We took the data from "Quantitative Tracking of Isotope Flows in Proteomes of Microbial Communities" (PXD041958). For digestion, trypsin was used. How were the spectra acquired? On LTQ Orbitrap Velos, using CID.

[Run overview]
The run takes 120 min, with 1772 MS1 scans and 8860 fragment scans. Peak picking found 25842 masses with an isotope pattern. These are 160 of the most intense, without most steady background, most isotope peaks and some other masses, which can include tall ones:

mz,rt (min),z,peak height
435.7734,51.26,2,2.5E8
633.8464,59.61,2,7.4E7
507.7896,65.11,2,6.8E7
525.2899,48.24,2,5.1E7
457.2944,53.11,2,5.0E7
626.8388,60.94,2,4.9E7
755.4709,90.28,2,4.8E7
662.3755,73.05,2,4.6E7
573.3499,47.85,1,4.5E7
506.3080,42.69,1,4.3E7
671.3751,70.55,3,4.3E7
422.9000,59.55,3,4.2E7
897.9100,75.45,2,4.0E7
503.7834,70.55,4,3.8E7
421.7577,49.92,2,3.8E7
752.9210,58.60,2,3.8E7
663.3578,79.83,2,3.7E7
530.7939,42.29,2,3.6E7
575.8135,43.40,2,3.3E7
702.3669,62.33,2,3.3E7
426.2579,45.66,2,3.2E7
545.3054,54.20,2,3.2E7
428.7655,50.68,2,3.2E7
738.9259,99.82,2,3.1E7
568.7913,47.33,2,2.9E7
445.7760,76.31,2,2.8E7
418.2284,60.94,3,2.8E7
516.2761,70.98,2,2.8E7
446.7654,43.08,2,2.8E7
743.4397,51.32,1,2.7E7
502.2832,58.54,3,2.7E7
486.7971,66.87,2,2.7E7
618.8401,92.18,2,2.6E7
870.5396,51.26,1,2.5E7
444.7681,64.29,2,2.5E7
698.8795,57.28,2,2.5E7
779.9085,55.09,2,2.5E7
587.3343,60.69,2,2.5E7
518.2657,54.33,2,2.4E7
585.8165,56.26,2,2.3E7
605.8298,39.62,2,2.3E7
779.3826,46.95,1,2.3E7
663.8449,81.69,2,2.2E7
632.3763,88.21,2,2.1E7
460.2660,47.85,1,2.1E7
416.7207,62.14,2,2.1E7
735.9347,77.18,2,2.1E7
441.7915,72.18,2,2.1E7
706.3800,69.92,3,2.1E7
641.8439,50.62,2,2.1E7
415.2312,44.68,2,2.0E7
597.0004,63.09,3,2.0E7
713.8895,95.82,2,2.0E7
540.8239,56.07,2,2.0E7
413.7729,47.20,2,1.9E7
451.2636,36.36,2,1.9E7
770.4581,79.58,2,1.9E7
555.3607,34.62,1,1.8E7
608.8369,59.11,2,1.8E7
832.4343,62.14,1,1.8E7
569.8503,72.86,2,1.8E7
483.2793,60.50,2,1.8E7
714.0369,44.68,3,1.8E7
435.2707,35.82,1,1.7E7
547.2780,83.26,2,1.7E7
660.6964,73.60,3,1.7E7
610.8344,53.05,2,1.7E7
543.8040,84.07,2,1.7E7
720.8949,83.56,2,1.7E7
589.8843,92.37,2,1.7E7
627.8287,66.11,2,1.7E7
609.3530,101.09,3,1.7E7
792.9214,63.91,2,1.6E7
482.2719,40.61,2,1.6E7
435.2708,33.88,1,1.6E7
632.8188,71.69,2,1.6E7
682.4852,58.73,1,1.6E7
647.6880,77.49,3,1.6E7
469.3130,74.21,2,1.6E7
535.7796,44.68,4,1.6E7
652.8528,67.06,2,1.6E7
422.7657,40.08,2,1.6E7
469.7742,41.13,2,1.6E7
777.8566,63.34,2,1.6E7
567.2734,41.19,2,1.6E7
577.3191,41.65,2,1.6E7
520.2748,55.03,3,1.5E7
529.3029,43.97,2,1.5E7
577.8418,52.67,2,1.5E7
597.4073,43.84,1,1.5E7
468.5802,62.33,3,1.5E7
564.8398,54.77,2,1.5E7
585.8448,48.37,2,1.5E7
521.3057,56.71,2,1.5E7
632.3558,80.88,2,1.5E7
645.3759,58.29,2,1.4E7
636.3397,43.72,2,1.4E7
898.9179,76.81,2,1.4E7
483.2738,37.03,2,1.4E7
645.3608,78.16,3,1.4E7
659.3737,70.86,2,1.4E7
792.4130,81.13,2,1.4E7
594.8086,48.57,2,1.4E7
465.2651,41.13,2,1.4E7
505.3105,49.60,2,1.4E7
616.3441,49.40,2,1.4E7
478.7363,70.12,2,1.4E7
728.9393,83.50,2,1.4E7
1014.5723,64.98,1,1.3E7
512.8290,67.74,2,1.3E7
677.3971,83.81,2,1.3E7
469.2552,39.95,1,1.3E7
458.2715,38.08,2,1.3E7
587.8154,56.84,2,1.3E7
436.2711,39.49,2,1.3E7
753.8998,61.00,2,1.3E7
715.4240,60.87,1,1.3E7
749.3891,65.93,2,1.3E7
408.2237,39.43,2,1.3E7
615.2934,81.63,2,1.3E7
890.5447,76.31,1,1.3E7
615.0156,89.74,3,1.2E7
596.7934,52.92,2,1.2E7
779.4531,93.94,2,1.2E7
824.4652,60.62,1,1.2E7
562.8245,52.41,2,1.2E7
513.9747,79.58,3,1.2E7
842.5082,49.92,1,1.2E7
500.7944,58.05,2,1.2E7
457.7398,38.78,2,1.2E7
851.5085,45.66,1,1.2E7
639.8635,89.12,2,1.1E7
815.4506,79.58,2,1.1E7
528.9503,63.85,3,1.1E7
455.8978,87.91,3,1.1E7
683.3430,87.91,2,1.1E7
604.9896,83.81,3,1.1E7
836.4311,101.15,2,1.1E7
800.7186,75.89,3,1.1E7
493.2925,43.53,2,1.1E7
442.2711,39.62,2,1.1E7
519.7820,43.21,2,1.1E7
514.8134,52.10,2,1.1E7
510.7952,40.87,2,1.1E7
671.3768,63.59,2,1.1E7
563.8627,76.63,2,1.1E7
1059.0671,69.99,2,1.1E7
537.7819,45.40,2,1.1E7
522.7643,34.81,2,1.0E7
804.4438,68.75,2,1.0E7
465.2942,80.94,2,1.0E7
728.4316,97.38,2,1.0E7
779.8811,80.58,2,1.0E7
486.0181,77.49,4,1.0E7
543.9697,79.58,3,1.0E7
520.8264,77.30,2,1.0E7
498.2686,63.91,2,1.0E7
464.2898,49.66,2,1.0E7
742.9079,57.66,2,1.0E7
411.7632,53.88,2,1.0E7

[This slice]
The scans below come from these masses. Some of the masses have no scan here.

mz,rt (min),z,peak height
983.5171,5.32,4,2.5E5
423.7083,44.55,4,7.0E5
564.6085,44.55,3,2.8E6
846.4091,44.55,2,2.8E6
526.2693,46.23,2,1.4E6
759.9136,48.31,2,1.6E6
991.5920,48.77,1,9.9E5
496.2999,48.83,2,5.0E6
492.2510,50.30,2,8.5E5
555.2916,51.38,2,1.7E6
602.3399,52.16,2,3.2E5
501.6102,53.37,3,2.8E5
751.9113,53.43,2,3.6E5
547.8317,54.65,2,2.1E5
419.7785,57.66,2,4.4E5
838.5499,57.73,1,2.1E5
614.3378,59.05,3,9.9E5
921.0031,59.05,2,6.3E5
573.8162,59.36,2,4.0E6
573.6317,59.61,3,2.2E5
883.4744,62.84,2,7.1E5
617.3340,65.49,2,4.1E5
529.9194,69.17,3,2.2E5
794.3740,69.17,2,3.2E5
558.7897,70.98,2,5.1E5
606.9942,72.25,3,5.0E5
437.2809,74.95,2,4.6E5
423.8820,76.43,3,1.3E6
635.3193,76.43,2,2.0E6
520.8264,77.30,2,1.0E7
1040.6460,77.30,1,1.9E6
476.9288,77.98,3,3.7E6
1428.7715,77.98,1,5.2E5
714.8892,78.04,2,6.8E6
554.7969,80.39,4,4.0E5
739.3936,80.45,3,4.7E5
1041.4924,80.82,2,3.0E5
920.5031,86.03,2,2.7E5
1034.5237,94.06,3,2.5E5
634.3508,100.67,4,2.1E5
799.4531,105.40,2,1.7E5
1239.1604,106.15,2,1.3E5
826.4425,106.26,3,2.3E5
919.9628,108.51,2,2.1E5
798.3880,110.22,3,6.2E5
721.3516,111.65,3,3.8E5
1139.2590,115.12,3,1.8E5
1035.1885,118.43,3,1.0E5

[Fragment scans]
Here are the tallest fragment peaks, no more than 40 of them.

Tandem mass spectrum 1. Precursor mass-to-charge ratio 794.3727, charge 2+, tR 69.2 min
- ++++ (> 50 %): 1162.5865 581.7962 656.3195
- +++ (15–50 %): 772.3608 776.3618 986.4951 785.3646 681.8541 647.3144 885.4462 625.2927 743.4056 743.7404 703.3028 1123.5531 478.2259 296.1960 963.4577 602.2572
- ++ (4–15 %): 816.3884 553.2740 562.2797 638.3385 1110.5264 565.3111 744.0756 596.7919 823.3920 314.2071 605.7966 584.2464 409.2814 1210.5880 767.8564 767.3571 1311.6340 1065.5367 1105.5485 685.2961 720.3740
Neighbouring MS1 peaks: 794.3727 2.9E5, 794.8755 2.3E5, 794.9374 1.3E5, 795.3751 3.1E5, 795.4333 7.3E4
Proposed peptide: FETSHTLFFSSER
P(correct): 99%
Other candidates: none
Fragment ions: y4 478.2259 | y5 625.2927 | y6 772.3608 | y7 885.4462 | y8 986.4951 | y9 1123.5531 | y9++ 562.2797 | y10 1210.5880 | y10++ 605.7966 | y11 1311.6340 | y11++ 656.3195 | b5 602.2572 | b6 703.3028 | b7 816.3884 | b8 963.4577 | b9 1110.5264 | y9-H2O 1105.5485 | y9-H2O++ 553.2740 | y10-H2O++ 596.7919 | y11-H2O++ 647.3144 | b5-H2O 584.2464 | b6-H2O 685.2961 | precursor-H2O++ 785.3646

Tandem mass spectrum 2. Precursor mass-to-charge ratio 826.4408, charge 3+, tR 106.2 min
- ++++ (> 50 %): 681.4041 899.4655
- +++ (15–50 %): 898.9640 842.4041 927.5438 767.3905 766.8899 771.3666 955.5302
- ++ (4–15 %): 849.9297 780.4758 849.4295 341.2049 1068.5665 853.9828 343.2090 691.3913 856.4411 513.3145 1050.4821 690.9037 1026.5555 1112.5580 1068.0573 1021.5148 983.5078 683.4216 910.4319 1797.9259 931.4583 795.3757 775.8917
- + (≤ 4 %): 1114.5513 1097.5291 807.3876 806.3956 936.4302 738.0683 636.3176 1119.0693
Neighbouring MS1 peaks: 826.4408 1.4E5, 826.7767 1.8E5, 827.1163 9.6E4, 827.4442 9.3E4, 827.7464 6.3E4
Proposed peptide: GEGWDLLAPASPGLSVFVPAGLPAR
P(correct): 90%
Other candidates: none
Fragment ions: y3 343.2090 | y5 513.3145 | y7 681.4041 | y7++ 341.2049 | y8 780.4758 | y9 927.5438 | y14++ 690.9037 | y18++ 853.9828 | b7 771.3666 | b8 842.4041 | b11 1097.5291

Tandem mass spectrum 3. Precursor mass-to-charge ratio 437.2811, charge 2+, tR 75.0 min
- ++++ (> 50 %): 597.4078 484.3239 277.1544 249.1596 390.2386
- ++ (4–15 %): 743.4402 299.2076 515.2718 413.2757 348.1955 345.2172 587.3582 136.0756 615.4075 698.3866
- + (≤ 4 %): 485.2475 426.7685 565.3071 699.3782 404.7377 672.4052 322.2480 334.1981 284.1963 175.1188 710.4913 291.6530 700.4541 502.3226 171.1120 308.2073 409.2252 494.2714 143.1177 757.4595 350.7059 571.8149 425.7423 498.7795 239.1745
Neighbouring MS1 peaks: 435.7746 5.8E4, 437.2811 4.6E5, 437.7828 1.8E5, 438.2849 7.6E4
Proposed peptide: YLLPIVR
P(correct): 85%
Other candidates: none
Fragment ions: y1 175.1188 | y4 484.3239 | y5 597.4078 | y5++ 299.2076 | y6 710.4913 | b2 277.1544 | b3 390.2386 | a2 249.1596 | imm(Y) 136.0756

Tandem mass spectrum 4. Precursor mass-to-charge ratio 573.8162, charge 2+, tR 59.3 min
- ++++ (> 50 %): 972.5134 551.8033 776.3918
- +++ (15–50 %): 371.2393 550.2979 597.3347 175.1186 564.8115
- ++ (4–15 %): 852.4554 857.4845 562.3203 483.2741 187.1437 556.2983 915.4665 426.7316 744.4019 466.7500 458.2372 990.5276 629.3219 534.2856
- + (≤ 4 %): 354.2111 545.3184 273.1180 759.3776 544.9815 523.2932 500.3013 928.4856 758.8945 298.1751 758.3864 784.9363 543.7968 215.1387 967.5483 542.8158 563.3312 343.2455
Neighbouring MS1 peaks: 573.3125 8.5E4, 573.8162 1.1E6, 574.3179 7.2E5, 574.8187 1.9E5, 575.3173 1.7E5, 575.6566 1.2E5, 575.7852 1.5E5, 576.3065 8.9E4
Proposed peptide: TLRPEFLN[+0.9840]R
P(correct): 99%
Other candidates: none
Fragment ions: y1 175.1186 | y4 550.2979 | y6 776.3918 | y7++ 466.7500 | y8++ 523.2932 | b2 215.1387 | b3 371.2393 | b5 597.3347 | b6 744.4019 | b7 857.4845 | b8 972.5134 | y2-NH3 273.1180 | y6-H2O 758.3864 | y7-NH3 915.4665 | y7-NH3++ 458.2372 | b3-NH3 354.2111 | a2 187.1437 | a3 343.2455 | precursor-H2O++ 564.8115

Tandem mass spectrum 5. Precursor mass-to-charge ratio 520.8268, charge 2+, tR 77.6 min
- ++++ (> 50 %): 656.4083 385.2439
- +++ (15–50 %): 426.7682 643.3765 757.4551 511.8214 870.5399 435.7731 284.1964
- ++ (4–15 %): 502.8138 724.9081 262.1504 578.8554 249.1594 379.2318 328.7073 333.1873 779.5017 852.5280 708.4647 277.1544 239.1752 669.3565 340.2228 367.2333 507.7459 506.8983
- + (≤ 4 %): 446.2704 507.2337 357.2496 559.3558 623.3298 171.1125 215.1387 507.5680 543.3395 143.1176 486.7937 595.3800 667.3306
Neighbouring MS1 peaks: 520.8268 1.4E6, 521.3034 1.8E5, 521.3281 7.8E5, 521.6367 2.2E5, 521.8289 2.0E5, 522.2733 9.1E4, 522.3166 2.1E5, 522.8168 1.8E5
Proposed peptide: GILTPILASR
P(correct): 99%
Other candidates: none
Fragment ions: y2 262.1504 | y3 333.1873 | y4 446.2704 | y5 559.3558 | y6 656.4083 | y6++ 328.7073 | y7 757.4551 | y7++ 379.2318 | y8 870.5399 | y8++ 435.7731 | b2 171.1125 | b3 284.1964 | b4 385.2439 | b6 595.3800 | b7 708.4647 | b8 779.5017 | y8-H2O 852.5280 | y8-H2O++ 426.7682 | b4-H2O 367.2333 | a2 143.1176 | a4 357.2496 | precursor-H2O++ 511.8214 | internal LT 215.1387

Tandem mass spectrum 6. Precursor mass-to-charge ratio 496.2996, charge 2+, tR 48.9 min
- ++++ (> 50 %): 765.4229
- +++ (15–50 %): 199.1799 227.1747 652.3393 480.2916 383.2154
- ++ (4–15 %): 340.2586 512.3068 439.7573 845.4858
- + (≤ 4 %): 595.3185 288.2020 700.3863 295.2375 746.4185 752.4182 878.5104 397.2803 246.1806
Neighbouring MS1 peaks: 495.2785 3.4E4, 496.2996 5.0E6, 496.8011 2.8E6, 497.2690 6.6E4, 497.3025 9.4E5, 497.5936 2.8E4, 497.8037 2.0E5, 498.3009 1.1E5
Proposed peptide: IILGDPHVK
P(correct): 99%
Other candidates: none
Fragment ions: y2 246.1806 | y4 480.2916 | y5 595.3185 | y6 652.3393 | y7 765.4229 | y7++ 383.2154 | y8 878.5104 | y8++ 439.7573 | b2 227.1747 | b3 340.2586 | b4 397.2803 | b5 512.3068 | b7 746.4185 | b8 845.4858 | a2 199.1799

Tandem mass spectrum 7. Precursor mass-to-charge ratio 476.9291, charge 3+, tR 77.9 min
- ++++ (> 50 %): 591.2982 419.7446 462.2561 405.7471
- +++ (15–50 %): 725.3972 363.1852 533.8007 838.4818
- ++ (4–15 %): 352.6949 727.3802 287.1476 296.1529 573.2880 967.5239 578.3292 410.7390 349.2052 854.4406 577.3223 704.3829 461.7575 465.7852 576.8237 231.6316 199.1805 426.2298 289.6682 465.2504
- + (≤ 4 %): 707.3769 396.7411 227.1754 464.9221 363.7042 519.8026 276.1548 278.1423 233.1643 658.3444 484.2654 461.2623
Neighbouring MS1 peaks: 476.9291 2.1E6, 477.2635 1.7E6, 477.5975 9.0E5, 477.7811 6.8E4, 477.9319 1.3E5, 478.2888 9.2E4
Proposed peptide: ILHVDFLEVSEK
P(correct): 99%
Other candidates: none
Fragment ions: y2 276.1548 | y3 363.1852 | y4 462.2561 | y4++ 231.6316 | y5 591.2982 | y5++ 296.1529 | y6 704.3829 | y6++ 352.6949 | y7++ 426.2298 | y11++ 658.3444 | b2 227.1754 | b5 578.3292 | b5++ 289.6682 | b6 725.3972 | b7 838.4818 | b7++ 419.7446 | b8 967.5239 | b8++ 484.2654 | b9++ 533.8007 | y5-H2O 573.2880 | y5-H2O++ 287.1476 | b7-H2O++ 410.7390 | a2 199.1805

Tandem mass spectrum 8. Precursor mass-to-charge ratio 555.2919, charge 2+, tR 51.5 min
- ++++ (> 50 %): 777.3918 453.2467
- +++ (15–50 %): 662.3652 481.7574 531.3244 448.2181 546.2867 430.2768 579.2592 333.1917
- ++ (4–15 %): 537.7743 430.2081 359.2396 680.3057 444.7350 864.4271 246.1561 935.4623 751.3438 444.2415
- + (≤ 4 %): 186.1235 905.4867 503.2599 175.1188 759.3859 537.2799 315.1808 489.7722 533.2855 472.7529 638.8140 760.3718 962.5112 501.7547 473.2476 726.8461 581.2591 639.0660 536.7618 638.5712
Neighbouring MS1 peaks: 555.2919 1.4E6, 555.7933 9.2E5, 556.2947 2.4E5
Proposed peptide: FGKDMTALAR
P(correct): 99%
Other candidates: none
Fragment ions: y1 175.1188 | y2 246.1561 | y3 359.2396 | y4 430.2768 | y5 531.3244 | y6 662.3652 | y7 777.3918 | y8 905.4867 | y8++ 453.2467 | y9 962.5112 | y9++ 481.7574 | b3 333.1917 | b4 448.2181 | b5 579.2592 | b6 680.3057 | b7 751.3438 | b8 864.4271 | b9 935.4623 | y7-H2O 759.3859 | y7-NH3 760.3718 | y8-H2O++ 444.2415 | y8-NH3++ 444.7350 | y9-H2O++ 472.7529 | y9-NH3++ 473.2476 | b3-H2O 315.1808 | b4-H2O 430.2081 | precursor-H2O++ 546.2867 | internal GK 186.1235

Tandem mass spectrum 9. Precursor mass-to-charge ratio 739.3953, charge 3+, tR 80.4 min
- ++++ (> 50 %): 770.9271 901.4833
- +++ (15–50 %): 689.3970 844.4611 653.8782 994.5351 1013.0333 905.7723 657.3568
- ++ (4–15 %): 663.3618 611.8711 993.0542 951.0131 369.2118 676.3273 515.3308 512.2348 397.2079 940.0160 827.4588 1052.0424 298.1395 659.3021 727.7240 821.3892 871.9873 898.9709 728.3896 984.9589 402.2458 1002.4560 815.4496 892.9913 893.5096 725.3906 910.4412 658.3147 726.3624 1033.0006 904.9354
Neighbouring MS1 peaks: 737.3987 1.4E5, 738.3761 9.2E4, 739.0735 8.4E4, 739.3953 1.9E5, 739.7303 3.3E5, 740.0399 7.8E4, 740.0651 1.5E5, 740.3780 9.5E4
Proposed peptide: IDSVNFYAPATEHIKEIIR
P(correct): 90%
Other candidates: none
Fragment ions: y11++ 653.8782 | y12++ 689.3970 | y13++ 770.9271 | y14++ 844.4611 | y15++ 901.4833 | y16++ 951.0131 | y17++ 994.5351 | y17+++ 663.3618 | y18++ 1052.0424 | b6 676.3273 | b8 910.4412 | b3-H2O 298.1395 | b4-H2O 397.2079 | b5-NH3 512.2348 | b6-H2O 658.3147 | b6-NH3 659.3021 | b7-H2O 821.3892

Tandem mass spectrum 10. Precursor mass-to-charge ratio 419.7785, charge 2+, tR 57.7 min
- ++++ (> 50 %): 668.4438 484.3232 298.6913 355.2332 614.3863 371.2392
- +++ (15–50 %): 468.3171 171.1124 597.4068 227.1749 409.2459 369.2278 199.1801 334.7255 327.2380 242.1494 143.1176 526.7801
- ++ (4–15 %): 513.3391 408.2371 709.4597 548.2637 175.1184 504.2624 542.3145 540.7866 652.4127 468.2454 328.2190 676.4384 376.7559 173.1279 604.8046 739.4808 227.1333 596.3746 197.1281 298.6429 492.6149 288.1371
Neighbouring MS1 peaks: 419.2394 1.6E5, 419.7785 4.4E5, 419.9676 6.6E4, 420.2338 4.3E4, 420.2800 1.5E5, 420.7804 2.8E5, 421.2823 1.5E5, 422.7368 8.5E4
Proposed peptide: VAAILPVR
P(correct): 99%
Other candidates: none
Fragment ions: y1 175.1184 | y3 371.2392 | y4 484.3232 | y5 597.4068 | y6 668.4438 | y6++ 334.7255 | y7 739.4808 | b2 171.1124 | b3 242.1494 | b4 355.2332 | b5 468.3171 | a2 143.1176 | a4 327.2380 | internal PV 197.1281 | internal IL-CO 199.1801 | internal IL 227.1749

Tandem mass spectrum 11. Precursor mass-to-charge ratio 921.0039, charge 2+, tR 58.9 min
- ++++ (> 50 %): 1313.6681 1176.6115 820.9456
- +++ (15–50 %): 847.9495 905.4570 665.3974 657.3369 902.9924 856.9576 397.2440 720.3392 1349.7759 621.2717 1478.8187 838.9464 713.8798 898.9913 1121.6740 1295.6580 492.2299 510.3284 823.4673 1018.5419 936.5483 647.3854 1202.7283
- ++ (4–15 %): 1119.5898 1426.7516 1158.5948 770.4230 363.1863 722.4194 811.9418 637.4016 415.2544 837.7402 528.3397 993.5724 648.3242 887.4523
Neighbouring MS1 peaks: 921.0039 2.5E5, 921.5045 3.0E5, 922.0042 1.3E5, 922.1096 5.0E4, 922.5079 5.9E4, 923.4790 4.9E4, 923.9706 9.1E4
Proposed peptide: TVTLIHGTLGKVEESQ[+0.9840]K
P(correct): 95%
Other candidates: none
Fragment ions: y3 363.1863 | y4 492.2299 | y5 621.2717 | y6 720.3392 | y8 905.4570 | y9 1018.5419 | y10 1119.5898 | y11 1176.6115 | y12 1313.6681 | y12++ 657.3369 | y13 1426.7516 | y13++ 713.8798 | y14++ 770.4230 | y15++ 820.9456 | b4 415.2544 | b5 528.3397 | b6 665.3974 | b7 722.4194 | b8 823.4673 | b9 936.5483 | b10 993.5724 | b11 1121.6740 | b13 1349.7759 | b14 1478.8187 | b16++ 847.9495 | y8-H2O 887.4523 | y11-H2O 1158.5948 | y12-H2O 1295.6580 | y15-H2O++ 811.9418 | b4-H2O 397.2440 | b5-H2O 510.3284 | b6-H2O 647.3854 | b12-H2O 1202.7283 | b16-H2O++ 838.9464 | a6 637.4016

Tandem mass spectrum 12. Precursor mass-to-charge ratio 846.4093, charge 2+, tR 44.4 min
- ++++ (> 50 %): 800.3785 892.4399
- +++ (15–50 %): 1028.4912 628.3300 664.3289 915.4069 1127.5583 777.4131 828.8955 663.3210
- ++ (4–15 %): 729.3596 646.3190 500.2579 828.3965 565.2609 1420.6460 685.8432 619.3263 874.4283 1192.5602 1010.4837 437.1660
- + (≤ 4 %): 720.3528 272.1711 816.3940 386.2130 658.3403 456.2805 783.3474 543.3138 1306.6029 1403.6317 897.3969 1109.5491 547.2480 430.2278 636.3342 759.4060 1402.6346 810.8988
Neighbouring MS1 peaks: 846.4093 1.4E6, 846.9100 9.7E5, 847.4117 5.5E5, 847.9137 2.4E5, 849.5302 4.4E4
Proposed peptide: AYSDKVIDHYNNPR
P(correct): 99%
Other candidates: none
Fragment ions: y2 272.1711 | y3 386.2130 | y4 500.2579 | y5 663.3210 | y6 800.3785 | y7 915.4069 | y8 1028.4912 | y9 1127.5583 | y10++ 628.3300 | y11++ 685.8432 | y12++ 729.3596 | b4 437.1660 | b5 565.2609 | b6 664.3289 | b7 777.4131 | b8 892.4399 | b10 1192.5602 | b11 1306.6029 | b12 1420.6460 | y6-NH3 783.3474 | y7-H2O 897.3969 | y8-H2O 1010.4837 | y9-H2O 1109.5491 | y10-H2O++ 619.3263 | y12-H2O++ 720.3528 | b5-H2O 547.2480 | b6-H2O 646.3190 | b7-H2O 759.4060 | b8-H2O 874.4283 | b12-H2O 1402.6346 | b12-NH3 1403.6317 | a6 636.3342 | internal SDKV 430.2278 | internal DKVI 456.2805

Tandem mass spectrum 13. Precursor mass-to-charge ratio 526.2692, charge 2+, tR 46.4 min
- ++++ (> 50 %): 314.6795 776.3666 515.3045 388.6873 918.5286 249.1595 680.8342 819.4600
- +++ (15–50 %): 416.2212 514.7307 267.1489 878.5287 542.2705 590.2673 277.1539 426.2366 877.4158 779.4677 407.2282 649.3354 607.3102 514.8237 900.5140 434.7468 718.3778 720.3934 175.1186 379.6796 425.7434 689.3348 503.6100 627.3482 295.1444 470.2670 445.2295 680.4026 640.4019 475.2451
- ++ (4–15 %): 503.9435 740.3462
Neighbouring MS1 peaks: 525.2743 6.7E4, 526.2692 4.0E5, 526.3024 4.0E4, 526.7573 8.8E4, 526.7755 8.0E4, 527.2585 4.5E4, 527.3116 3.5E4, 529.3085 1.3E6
Proposed peptide: no peptide assigned

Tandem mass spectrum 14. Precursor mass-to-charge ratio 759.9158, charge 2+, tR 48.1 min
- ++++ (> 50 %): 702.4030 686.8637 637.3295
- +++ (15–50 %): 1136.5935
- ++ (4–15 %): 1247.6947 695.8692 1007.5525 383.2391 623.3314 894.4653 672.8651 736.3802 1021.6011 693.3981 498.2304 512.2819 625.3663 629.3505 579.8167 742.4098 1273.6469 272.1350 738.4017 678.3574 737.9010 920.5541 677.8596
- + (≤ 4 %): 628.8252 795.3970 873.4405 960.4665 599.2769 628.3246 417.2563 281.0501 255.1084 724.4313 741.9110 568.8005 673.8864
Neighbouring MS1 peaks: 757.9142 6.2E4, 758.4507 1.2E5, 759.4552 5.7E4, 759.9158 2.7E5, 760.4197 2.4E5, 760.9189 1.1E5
Proposed peptide: DRPQ[+0.9840]TPVVIQ[+0.9840]HVK
P(correct): 98%
Other candidates: none
Fragment ions: y3 383.2391 | y4 512.2819 | y5 625.3663 | y6 724.4313 | y8 920.5541 | y9 1021.6011 | y11 1247.6947 | y12++ 702.4030 | b2 272.1350 | b4 498.2304 | b5 599.2769 | b7 795.3970 | b8 894.4653 | b9 1007.5525 | b10 1136.5935 | b10++ 568.8005 | b11 1273.6469 | b11++ 637.3295 | b12++ 686.8637 | y12-H2O++ 693.3981 | b2-NH3 255.1084 | b11-H2O++ 628.3246 | b12-H2O++ 677.8596 | b11-H2O++ isotope 628.8252 | b12-H2O++ isotope 678.3574

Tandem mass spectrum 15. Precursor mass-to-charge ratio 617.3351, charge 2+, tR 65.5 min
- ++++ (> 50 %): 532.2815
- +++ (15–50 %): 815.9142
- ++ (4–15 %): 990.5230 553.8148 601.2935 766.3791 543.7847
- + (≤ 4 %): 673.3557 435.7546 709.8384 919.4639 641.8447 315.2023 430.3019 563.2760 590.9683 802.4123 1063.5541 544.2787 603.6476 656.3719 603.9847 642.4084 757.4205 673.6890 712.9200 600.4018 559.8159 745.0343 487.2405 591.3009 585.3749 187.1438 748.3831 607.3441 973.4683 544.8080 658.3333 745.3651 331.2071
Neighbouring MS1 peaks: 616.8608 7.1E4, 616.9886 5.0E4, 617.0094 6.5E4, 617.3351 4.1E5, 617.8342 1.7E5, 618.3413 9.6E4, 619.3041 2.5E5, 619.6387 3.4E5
Proposed peptide: no reliable match

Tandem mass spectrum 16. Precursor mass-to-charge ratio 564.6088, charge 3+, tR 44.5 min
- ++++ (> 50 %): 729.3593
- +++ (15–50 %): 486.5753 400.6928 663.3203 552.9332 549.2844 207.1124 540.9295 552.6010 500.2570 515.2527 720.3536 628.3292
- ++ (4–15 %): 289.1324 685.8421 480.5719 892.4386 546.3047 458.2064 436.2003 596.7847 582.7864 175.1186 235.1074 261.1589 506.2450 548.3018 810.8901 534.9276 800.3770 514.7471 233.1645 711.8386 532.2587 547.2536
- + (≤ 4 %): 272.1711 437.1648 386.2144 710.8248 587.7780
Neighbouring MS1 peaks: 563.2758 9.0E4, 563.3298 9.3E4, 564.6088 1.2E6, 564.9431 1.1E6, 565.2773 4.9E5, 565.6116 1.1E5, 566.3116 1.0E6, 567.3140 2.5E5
Same neutral mass as scan 12, in a different charge state and at about the same time. Recurring here: scan 12's y2, y3, y4, y5, y6, y10++, y11++ and y12++.
Proposed peptide: AYSDKVIDHYNNPR
P(correct): 99%
Other candidates: none
Fragment ions: y1 175.1186 | y2 272.1711 | y3 386.2144 | y4 500.2570 | y5 663.3203 | y6 800.3770 | y6++ 400.6928 | y7++ 458.2064 | y8++ 514.7471 | y10++ 628.3292 | y11++ 685.8421 | y12++ 729.3593 | y12+++ 486.5753 | y13++ 810.8901 | y13+++ 540.9295 | b2 235.1074 | b4 437.1648 | b8 892.4386 | b9++ 515.2527 | b10++ 596.7847 | b12++ 710.8248 | y12-H2O++ 720.3536 | b5-H2O 547.2536 | b9-H2O++ 506.2450 | b10-H2O++ 587.7780 | a2 207.1124

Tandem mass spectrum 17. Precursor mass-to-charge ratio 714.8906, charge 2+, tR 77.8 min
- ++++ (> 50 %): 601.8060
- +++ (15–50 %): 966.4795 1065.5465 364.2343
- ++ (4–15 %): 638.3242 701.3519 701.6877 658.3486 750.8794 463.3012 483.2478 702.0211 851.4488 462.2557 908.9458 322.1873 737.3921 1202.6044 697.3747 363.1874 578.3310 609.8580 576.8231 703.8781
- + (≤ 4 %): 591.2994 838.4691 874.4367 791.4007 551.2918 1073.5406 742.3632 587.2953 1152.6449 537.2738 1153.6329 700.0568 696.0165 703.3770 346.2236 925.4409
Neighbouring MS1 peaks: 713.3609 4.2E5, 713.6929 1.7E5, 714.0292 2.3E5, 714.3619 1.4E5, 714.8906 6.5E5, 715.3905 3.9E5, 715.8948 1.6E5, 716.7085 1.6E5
Same neutral mass as scan 7, in a different charge state and at about the same time. Shared peaks include scan 7's b5, y3, y4, y5 and y11++.
Proposed peptide: ILHVDFLEVSEK
P(correct): 99%
Other candidates: none
Fragment ions: y3 363.1874 | y4 462.2557 | y5 591.2994 | y7 851.4488 | y8 966.4795 | y9 1065.5465 | y10 1202.6044 | y10++ 601.8060 | y11++ 658.3486 | b3 364.2343 | b4 463.3012 | b5 578.3310 | b10 1153.6329 | b3-H2O 346.2236

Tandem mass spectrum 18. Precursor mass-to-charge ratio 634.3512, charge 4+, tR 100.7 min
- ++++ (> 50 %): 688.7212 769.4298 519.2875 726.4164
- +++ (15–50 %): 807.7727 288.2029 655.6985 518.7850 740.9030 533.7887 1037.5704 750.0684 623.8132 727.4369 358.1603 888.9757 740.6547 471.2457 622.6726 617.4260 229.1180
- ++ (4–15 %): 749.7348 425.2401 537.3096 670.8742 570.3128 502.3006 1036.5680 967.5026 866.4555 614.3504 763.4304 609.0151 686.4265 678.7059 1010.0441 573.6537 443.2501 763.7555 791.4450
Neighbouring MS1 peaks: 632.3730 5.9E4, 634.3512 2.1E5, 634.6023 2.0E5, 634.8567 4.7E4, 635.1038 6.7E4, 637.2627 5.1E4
Proposed peptide: IDEIVVFHPLDEKQ[+0.9840]LAAIVDIR
P(correct): 80%
Other candidates: none
Fragment ions: y2 288.2029 | y4 502.3006 | y14++ 791.4450 | y15+++ 573.6537 | y16+++ 622.6726 | y17+++ 655.6985 | y18+++ 688.7212 | y19+++ 726.4164 | y20+++ 769.4298 | y21+++ 807.7727 | b2 229.1180 | b3 358.1603 | b4 471.2457 | b5 570.3128 | b20+++ 749.7348 | a4 443.2501 | b20+++ isotope 750.0684

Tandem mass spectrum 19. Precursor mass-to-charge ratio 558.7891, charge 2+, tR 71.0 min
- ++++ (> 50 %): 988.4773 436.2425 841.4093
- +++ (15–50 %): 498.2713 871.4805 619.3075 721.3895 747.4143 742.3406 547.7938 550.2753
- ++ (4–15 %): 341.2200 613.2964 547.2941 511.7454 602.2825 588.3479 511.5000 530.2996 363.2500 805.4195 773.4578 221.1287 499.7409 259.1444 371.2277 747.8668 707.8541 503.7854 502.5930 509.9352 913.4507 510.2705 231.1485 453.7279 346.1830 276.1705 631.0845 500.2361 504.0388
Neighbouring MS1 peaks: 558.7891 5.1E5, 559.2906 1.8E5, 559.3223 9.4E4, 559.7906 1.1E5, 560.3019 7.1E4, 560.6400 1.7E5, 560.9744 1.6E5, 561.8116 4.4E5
Proposed peptide: KFVEDFFGK
P(correct): 99%
Other candidates: none
Fragment ions: y4 498.2713 | y5 613.2964 | y6 742.3406 | y7 841.4093 | y8 988.4773 | b2 276.1705 | b5 619.3075 | b7 913.4507 | b2-NH3 259.1444 | b5-NH3 602.2825 | precursor-NH3++ 550.2753

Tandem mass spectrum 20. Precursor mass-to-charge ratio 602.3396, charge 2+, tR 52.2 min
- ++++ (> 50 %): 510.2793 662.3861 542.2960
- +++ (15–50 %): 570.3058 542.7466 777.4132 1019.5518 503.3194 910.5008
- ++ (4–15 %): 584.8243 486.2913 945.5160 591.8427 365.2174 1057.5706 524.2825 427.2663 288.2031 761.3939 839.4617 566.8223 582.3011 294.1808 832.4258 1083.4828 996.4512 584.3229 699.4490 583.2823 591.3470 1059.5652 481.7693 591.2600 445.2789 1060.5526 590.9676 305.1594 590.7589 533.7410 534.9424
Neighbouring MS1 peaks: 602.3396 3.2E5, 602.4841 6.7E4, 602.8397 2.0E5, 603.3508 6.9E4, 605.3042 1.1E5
Proposed peptide: AIGGKDPSIAFK
P(correct): 99%
Other candidates: none
Fragment ions: y2 294.1808 | y3 365.2174 | y6 662.3861 | y7 777.4132 | y9++ 481.7693 | y10 1019.5518 | y10++ 510.2793 | y11++ 566.8223 | b5 427.2663 | b6 542.2960 | b9 839.4617 | b10 910.5008 | b11 1057.5706 | b6-H2O 524.2825

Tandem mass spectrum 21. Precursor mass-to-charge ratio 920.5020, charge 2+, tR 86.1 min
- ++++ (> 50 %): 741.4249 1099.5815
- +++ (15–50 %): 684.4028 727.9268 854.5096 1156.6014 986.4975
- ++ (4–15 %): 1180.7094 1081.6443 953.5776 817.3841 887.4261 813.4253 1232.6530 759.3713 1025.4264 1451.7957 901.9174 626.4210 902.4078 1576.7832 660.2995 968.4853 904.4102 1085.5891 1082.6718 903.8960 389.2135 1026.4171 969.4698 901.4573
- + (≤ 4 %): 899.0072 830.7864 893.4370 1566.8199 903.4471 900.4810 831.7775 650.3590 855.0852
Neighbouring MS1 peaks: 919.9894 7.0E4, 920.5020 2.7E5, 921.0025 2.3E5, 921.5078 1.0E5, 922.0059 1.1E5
Proposed peptide: MQTGEIVQVIGPVVDVR
P(correct): 99%
Other candidates: none
Fragment ions: y3 389.2135 | y6 684.4028 | y7 741.4249 | y8 854.5096 | y9 953.5776 | y10 1081.6443 | y11 1180.7094 | b6 660.2995 | b7 759.3713 | b8 887.4261 | b9 986.4975 | b10 1099.5815 | b11 1156.6014 | b14 1451.7957 | b15 1566.8199 | b9-H2O 968.4853 | b9-NH3 969.4698

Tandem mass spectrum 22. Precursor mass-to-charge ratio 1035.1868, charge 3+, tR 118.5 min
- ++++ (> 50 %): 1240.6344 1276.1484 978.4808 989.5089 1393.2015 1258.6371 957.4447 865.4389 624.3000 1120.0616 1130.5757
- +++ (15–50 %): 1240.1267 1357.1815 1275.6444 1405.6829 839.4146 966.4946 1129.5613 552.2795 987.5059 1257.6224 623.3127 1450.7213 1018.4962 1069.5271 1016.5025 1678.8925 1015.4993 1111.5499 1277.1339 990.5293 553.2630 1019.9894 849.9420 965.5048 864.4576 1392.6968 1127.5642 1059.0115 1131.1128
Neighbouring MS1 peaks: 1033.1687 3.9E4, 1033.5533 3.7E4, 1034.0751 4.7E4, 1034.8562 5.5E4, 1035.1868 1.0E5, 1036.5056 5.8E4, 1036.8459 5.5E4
Proposed peptide: ALGMPVSGKTDGDVSVALFQYTGAIAYAN[+0.9840]GK as its M+1 isotope
P(correct): 90%
Other candidates: none
Fragment ions: y5 553.2630 | y6 624.3000 | y9 865.4389 | y10 966.4946 | y11 1129.5613 | y12 1257.6224 | b18++ 849.9420 | b20++ 987.5059 | b25++ 1240.1267 | b26++ 1275.6444 | b27++ 1357.1815 | b28++ 1392.6968 | y11-H2O 1111.5499 | y25-H2O++ 1258.6371 | y29-H2O++ 1450.7213 | b20-H2O++ 978.4808 | internal LFQY 552.2795 | b25++ isotope 1240.6344 | b26++ isotope 1276.1484 | b28++ isotope 1393.2015

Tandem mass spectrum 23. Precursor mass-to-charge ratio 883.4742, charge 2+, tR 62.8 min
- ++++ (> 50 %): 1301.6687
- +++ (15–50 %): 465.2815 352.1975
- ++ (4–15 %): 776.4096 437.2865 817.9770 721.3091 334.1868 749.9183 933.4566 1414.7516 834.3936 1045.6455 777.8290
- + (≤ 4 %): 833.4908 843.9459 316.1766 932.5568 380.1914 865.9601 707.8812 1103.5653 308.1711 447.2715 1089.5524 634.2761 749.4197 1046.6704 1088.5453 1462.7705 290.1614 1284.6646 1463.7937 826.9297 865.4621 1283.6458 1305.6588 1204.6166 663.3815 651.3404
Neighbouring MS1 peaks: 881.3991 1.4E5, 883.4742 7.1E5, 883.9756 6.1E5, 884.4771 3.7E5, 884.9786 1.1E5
Proposed peptide: LTHLPTGIVISSQ[+0.9840]NER
P(correct): 35%
Other candidates: LTHIPTGIVISSQ[+0.9840]NER, 35%; LTHLPTGIVISSQN[+0.9840]ER, 25%
Fragment ions under the best match: y5 634.2761 | y6 721.3091 | y7 834.3936 | y8 933.4566 | y10 1103.5653 | y11 1204.6166 | y12 1301.6687 | y12++ 651.3404 | y13 1414.7516 | y13++ 707.8812 | y14++ 776.4096 | y15++ 826.9297 | b3 352.1975 | b4 465.2815 | b6 663.3815 | b8 833.4908 | b9 932.5568 | b10 1045.6455 | y12-H2O 1283.6458 | b3-H2O 334.1868 | b4-H2O 447.2715 | a4 437.2865

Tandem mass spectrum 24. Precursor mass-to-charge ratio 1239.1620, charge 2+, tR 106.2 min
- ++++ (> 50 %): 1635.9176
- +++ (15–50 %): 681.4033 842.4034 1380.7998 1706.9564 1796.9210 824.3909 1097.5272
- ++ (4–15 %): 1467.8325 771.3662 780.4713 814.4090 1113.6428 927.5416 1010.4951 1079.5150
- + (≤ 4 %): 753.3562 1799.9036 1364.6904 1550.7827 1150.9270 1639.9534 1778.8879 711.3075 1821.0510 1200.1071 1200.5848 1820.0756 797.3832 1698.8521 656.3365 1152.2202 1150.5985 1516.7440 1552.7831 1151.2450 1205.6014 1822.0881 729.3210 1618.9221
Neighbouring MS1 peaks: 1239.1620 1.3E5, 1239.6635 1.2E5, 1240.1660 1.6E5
The same neutral mass as scan 2, at another charge and at about the same time. Recurring here: that scan's b7, b8, b11, y7, y8 and y9.
Proposed peptide: GEGWDLLAPASPGLSVFVPAGLPAR
P(correct): 90%
Other candidates: none
Fragment ions: y7 681.4033 | y8 780.4713 | y9 927.5416 | y11 1113.6428 | y14 1380.7998 | y15 1467.8325 | y17 1635.9176 | y18 1706.9564 | b7 771.3662 | b8 842.4034 | b10 1010.4951 | b11 1097.5272 | b14 1364.6904 | b16 1550.7827 | b18 1796.9210 | b7-H2O 753.3562 | b8-H2O 824.3909 | b11-H2O 1079.5150 | a8 814.4090

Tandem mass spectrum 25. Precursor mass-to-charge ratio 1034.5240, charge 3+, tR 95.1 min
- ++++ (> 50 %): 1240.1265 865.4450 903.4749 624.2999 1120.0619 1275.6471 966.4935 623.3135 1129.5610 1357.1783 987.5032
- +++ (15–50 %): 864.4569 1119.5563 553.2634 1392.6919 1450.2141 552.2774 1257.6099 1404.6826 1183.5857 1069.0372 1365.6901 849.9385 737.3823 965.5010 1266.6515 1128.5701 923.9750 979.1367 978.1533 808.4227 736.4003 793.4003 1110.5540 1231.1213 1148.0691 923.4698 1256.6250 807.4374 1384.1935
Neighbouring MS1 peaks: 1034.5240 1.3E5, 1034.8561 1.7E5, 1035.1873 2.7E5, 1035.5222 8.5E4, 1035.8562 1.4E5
Proposed peptide: ALGMPVSGKTDGDVSVALFQYTGAIAYANGK
P(correct): 90%
Other candidates: none
Fragment ions: y5 552.2774 | y6 623.3135 | y7 736.4003 | y8 807.4374 | y9 864.4569 | y10 965.5010 | y11 1128.5701 | y12 1256.6250 | b17++ 793.4003 | b18++ 849.9385 | b19++ 923.4698 | b20++ 987.5032 | b21++ 1069.0372 | b22++ 1119.5563 | b23++ 1148.0691 | b24++ 1183.5857 | b25++ 1240.1265 | b26++ 1275.6471 | b27++ 1357.1783 | b28++ 1392.6919 | y11-H2O 1110.5540 | y29-H2O++ 1450.2141 | b25-H2O++ 1231.1213 | b26-H2O++ 1266.6515 | b28-NH3++ 1384.1935 | b19++ isotope 923.9750 | b22++ isotope 1120.0619

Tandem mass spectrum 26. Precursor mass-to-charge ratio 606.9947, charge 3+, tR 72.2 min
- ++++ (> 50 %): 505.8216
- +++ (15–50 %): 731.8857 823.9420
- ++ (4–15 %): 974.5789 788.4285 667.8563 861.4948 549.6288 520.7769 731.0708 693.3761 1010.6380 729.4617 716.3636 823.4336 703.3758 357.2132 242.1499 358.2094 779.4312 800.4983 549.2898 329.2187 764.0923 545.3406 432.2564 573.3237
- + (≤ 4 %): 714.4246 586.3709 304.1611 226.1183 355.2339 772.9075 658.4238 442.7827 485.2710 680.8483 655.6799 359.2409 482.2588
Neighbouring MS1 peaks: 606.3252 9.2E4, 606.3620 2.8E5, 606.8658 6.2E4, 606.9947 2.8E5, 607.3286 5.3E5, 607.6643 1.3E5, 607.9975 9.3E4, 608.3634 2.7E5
Proposed peptide: ATAIGAGRDQVLNYLEK
P(correct): 90%
Other candidates: none
Fragment ions: y6 779.4312 | y11++ 667.8563 | y12++ 703.3758 | y13++ 731.8857 | y14++ 788.4285 | y15++ 823.9420 | b4 357.2132 | b6 485.2710 | b11++ 520.7769 | b3-H2O 226.1183 | a4 329.2187 | internal AIG 242.1499

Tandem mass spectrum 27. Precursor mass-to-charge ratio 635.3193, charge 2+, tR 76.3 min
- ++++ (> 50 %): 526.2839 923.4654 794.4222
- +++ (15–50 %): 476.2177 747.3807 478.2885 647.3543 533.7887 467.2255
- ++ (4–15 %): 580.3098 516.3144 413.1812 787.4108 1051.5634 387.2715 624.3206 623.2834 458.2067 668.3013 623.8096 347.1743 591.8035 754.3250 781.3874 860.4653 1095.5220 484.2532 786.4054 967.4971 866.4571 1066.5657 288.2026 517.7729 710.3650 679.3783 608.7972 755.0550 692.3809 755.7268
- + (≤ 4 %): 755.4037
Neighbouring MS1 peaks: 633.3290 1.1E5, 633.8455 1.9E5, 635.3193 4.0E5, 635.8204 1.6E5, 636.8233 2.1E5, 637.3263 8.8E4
Proposed peptide: SMKEFMEVLR
P(correct): 99%
Other candidates: none
Fragment ions: y2 288.2026 | y3 387.2715 | y4 516.3144 | y5 647.3543 | y6 794.4222 | y7 923.4654 | y8 1051.5634 | y8++ 526.2839 | y9++ 591.8035 | b3 347.1743 | b4 476.2177 | b5 623.2834 | b6 754.3250 | b9 1095.5220 | y8-NH3++ 517.7729 | b4-H2O 458.2067

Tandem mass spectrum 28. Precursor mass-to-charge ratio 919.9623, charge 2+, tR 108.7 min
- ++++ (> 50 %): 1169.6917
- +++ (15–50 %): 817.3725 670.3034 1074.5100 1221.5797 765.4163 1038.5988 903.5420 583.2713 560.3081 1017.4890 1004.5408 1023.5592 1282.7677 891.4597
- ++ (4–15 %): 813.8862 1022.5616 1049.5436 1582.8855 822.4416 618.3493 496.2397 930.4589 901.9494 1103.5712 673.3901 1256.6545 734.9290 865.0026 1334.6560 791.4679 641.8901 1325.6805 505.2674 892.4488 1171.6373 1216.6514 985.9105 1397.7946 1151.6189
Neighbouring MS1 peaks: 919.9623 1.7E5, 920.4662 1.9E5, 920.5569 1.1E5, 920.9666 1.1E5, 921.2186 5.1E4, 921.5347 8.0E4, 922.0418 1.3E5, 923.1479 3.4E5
Proposed peptide: IVYELFGSLFSSSDFK
P(correct): 99%
Other candidates: none
Fragment ions: y4 496.2397 | y5 583.2713 | y6 670.3034 | y7 817.3725 | y8 930.4589 | y9 1017.4890 | y10 1074.5100 | y11 1221.5797 | y12 1334.6560 | y14++ 813.8862 | b4 505.2674 | b5 618.3493 | b6 765.4163 | b7 822.4416 | b9 1022.5616 | b11 1256.6545 | b8-H2O 891.4597 | b9-H2O 1004.5408 | b10-H2O 1151.6189 | b12-H2O 1325.6805 | b9 isotope 1023.5592

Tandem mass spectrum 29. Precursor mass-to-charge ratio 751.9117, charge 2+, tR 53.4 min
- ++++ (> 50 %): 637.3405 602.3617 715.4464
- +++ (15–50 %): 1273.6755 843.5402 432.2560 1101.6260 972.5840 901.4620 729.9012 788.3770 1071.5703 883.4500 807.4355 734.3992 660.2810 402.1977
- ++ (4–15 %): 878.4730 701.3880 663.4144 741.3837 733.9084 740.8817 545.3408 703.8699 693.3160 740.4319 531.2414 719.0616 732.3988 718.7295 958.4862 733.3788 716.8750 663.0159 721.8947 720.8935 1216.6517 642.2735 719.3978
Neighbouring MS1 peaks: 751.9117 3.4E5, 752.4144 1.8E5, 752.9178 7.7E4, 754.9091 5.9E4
Proposed peptide: TKGDQ[+0.9840]EKLGLSLGR
P(correct): 99%
Other candidates: none
Fragment ions: y4 432.2560 | y5 545.3408 | y6 602.3617 | y7 715.4464 | y8 843.5402 | y9 972.5840 | y10 1101.6260 | y11 1216.6517 | y12 1273.6755 | y12++ 637.3405 | y13++ 701.3880 | b4 402.1977 | b5 531.2414 | b6 660.2810 | b7 788.3770 | b8 901.4620 | b9 958.4862 | b10 1071.5703 | b6-H2O 642.2735 | b8-H2O 883.4500

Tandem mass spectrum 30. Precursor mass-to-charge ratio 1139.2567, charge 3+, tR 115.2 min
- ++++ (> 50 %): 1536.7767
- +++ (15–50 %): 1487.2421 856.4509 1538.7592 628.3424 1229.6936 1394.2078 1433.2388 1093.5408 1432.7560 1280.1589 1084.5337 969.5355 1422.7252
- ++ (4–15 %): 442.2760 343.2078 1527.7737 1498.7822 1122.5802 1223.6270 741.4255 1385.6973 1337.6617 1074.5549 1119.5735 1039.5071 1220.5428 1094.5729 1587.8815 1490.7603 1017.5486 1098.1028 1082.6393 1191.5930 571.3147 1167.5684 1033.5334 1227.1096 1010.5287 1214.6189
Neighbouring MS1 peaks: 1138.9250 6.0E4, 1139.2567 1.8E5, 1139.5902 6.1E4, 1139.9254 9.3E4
Proposed peptide: RAFSEGVSQ[+0.9840]EGAPVADLLGGGSVFLLDLGEVPAR as its M+1 isotope
P(correct): 90%
Other candidates: none
Fragment ions: y3 343.2078 | y4 442.2760 | y5 571.3147 | y6 628.3424 | y7 741.4255 | y8 856.4509 | y9 969.5355 | y11 1229.6936 | y22++ 1098.1028 | b12 1220.5428 | b23++ 1093.5408 | b25++ 1223.6270 | b26++ 1280.1589 | b27++ 1337.6617 | b28++ 1394.2078 | b29++ 1422.7252 | b30++ 1487.2421 | b31++ 1536.7767 | b23-H2O++ 1084.5337 | b25-H2O++ 1214.6189 | b28-NH3++ 1385.6973 | b31-H2O++ 1527.7737

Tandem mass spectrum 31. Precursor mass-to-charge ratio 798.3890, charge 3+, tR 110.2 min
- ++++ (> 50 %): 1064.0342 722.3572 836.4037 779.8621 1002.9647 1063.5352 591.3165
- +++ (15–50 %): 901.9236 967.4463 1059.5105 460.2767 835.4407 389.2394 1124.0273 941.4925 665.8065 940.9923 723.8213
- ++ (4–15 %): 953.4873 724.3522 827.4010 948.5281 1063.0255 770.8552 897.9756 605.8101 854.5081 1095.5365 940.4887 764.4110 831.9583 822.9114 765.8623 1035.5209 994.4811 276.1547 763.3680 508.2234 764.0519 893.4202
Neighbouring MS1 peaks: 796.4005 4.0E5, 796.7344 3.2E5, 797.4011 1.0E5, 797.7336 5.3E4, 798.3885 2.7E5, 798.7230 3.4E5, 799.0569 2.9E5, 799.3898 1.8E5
Proposed peptide: GFAPSLASHDEAFDLLMMAIEK
P(correct): 99%
Other candidates: none
Fragment ions: y2 276.1547 | y3 389.2394 | y4 460.2767 | y5 591.3165 | y6 722.3572 | y7 835.4407 | y8 948.5281 | y10++ 605.8101 | y13++ 763.3680 | b13++ 665.8065 | b15++ 779.8621 | b16++ 836.4037 | b17++ 901.9236 | b18++ 967.4463 | b19++ 1002.9647 | b20++ 1059.5105 | b21++ 1124.0273 | b15-H2O++ 770.8552 | b16-H2O++ 827.4010

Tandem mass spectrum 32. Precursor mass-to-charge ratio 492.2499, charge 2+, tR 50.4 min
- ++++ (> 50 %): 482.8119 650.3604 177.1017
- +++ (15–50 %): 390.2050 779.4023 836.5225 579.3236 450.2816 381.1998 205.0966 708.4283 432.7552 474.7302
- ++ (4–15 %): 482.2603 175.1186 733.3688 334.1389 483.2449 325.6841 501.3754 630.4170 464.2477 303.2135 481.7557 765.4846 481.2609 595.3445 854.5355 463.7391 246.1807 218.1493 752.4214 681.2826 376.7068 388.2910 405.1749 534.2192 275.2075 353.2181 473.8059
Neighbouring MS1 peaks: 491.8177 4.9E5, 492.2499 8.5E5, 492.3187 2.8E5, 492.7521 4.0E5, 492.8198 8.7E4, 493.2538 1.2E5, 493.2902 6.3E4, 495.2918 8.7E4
Proposed peptide: GFEAEFKR
P(correct): 99%
Other candidates: none
Fragment ions: y1 175.1186 | y2 303.2135 | y3 450.2816 | y4 579.3236 | y5 650.3604 | y5++ 325.6841 | y6 779.4023 | y6++ 390.2050 | y7++ 463.7391 | b2 205.0966 | b3 334.1389 | b4 405.1749 | b5 534.2192 | b6 681.2826 | y6-H2O++ 381.1998 | a2 177.1017 | precursor-H2O++ 483.2449

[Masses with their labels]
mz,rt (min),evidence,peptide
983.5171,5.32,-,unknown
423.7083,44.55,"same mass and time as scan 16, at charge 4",AYSDKVIDHYNNPR
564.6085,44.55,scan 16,AYSDKVIDHYNNPR
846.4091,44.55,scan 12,AYSDKVIDHYNNPR
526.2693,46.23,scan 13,unknown
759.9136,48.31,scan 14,DRPQ[+0.9840]TPVVIQ[+0.9840]HVK
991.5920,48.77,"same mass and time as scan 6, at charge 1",IILGDPHVK
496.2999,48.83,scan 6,IILGDPHVK
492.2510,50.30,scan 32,GFEAEFKR
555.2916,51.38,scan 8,FGKDMTALAR
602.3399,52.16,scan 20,AIGGKDPSIAFK
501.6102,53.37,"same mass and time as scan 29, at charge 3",TKGDQ[+0.9840]EKLGLSLGR
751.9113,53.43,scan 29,TKGDQ[+0.9840]EKLGLSLGR
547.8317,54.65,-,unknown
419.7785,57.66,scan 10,VAAILPVR
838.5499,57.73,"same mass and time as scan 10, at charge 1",VAAILPVR
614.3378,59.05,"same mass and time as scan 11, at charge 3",TVTLIHGTLGKVEESQ[+0.9840]K
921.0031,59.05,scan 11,TVTLIHGTLGKVEESQ[+0.9840]K
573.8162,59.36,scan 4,TLRPEFLN[+0.9840]R
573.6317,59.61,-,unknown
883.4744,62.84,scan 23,LTHLPTGIVISSQ[+0.9840]NER (site uncertain)
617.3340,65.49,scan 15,unknown
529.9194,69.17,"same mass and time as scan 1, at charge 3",FETSHTLFFSSER
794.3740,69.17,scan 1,FETSHTLFFSSER
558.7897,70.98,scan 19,KFVEDFFGK
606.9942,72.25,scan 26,ATAIGAGRDQVLNYLEK
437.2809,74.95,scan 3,YLLPIVR
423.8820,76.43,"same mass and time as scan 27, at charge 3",SMKEFMEVLR
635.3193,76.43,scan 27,SMKEFMEVLR
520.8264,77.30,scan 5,GILTPILASR
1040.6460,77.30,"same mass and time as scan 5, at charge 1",GILTPILASR
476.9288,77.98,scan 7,ILHVDFLEVSEK
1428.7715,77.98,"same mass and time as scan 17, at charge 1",ILHVDFLEVSEK
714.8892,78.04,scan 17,ILHVDFLEVSEK
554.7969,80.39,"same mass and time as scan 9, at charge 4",IDSVNFYAPATEHIKEIIR
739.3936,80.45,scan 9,IDSVNFYAPATEHIKEIIR
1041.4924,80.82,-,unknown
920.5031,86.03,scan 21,MQTGEIVQVIGPVVDVR
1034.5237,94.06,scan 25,ALGMPVSGKTDGDVSVALFQYTGAIAYANGK
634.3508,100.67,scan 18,IDEIVVFHPLDEKQ[+0.9840]LAAIVDIR (uncertain)
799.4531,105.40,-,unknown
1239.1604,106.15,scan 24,GEGWDLLAPASPGLSVFVPAGLPAR
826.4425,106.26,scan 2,GEGWDLLAPASPGLSVFVPAGLPAR
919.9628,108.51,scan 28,IVYELFGSLFSSSDFK
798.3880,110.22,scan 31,GFAPSLASHDEAFDLLMMAIEK
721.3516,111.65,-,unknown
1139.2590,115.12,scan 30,RAFSEGVSQ[+0.9840]EGAPVADLLGGGSVFLLDLGEVPAR as its M+1 isotope
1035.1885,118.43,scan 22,ALGMPVSGKTDGDVSVALFQYTGAIAYAN[+0.9840]GK as its M+1 isotope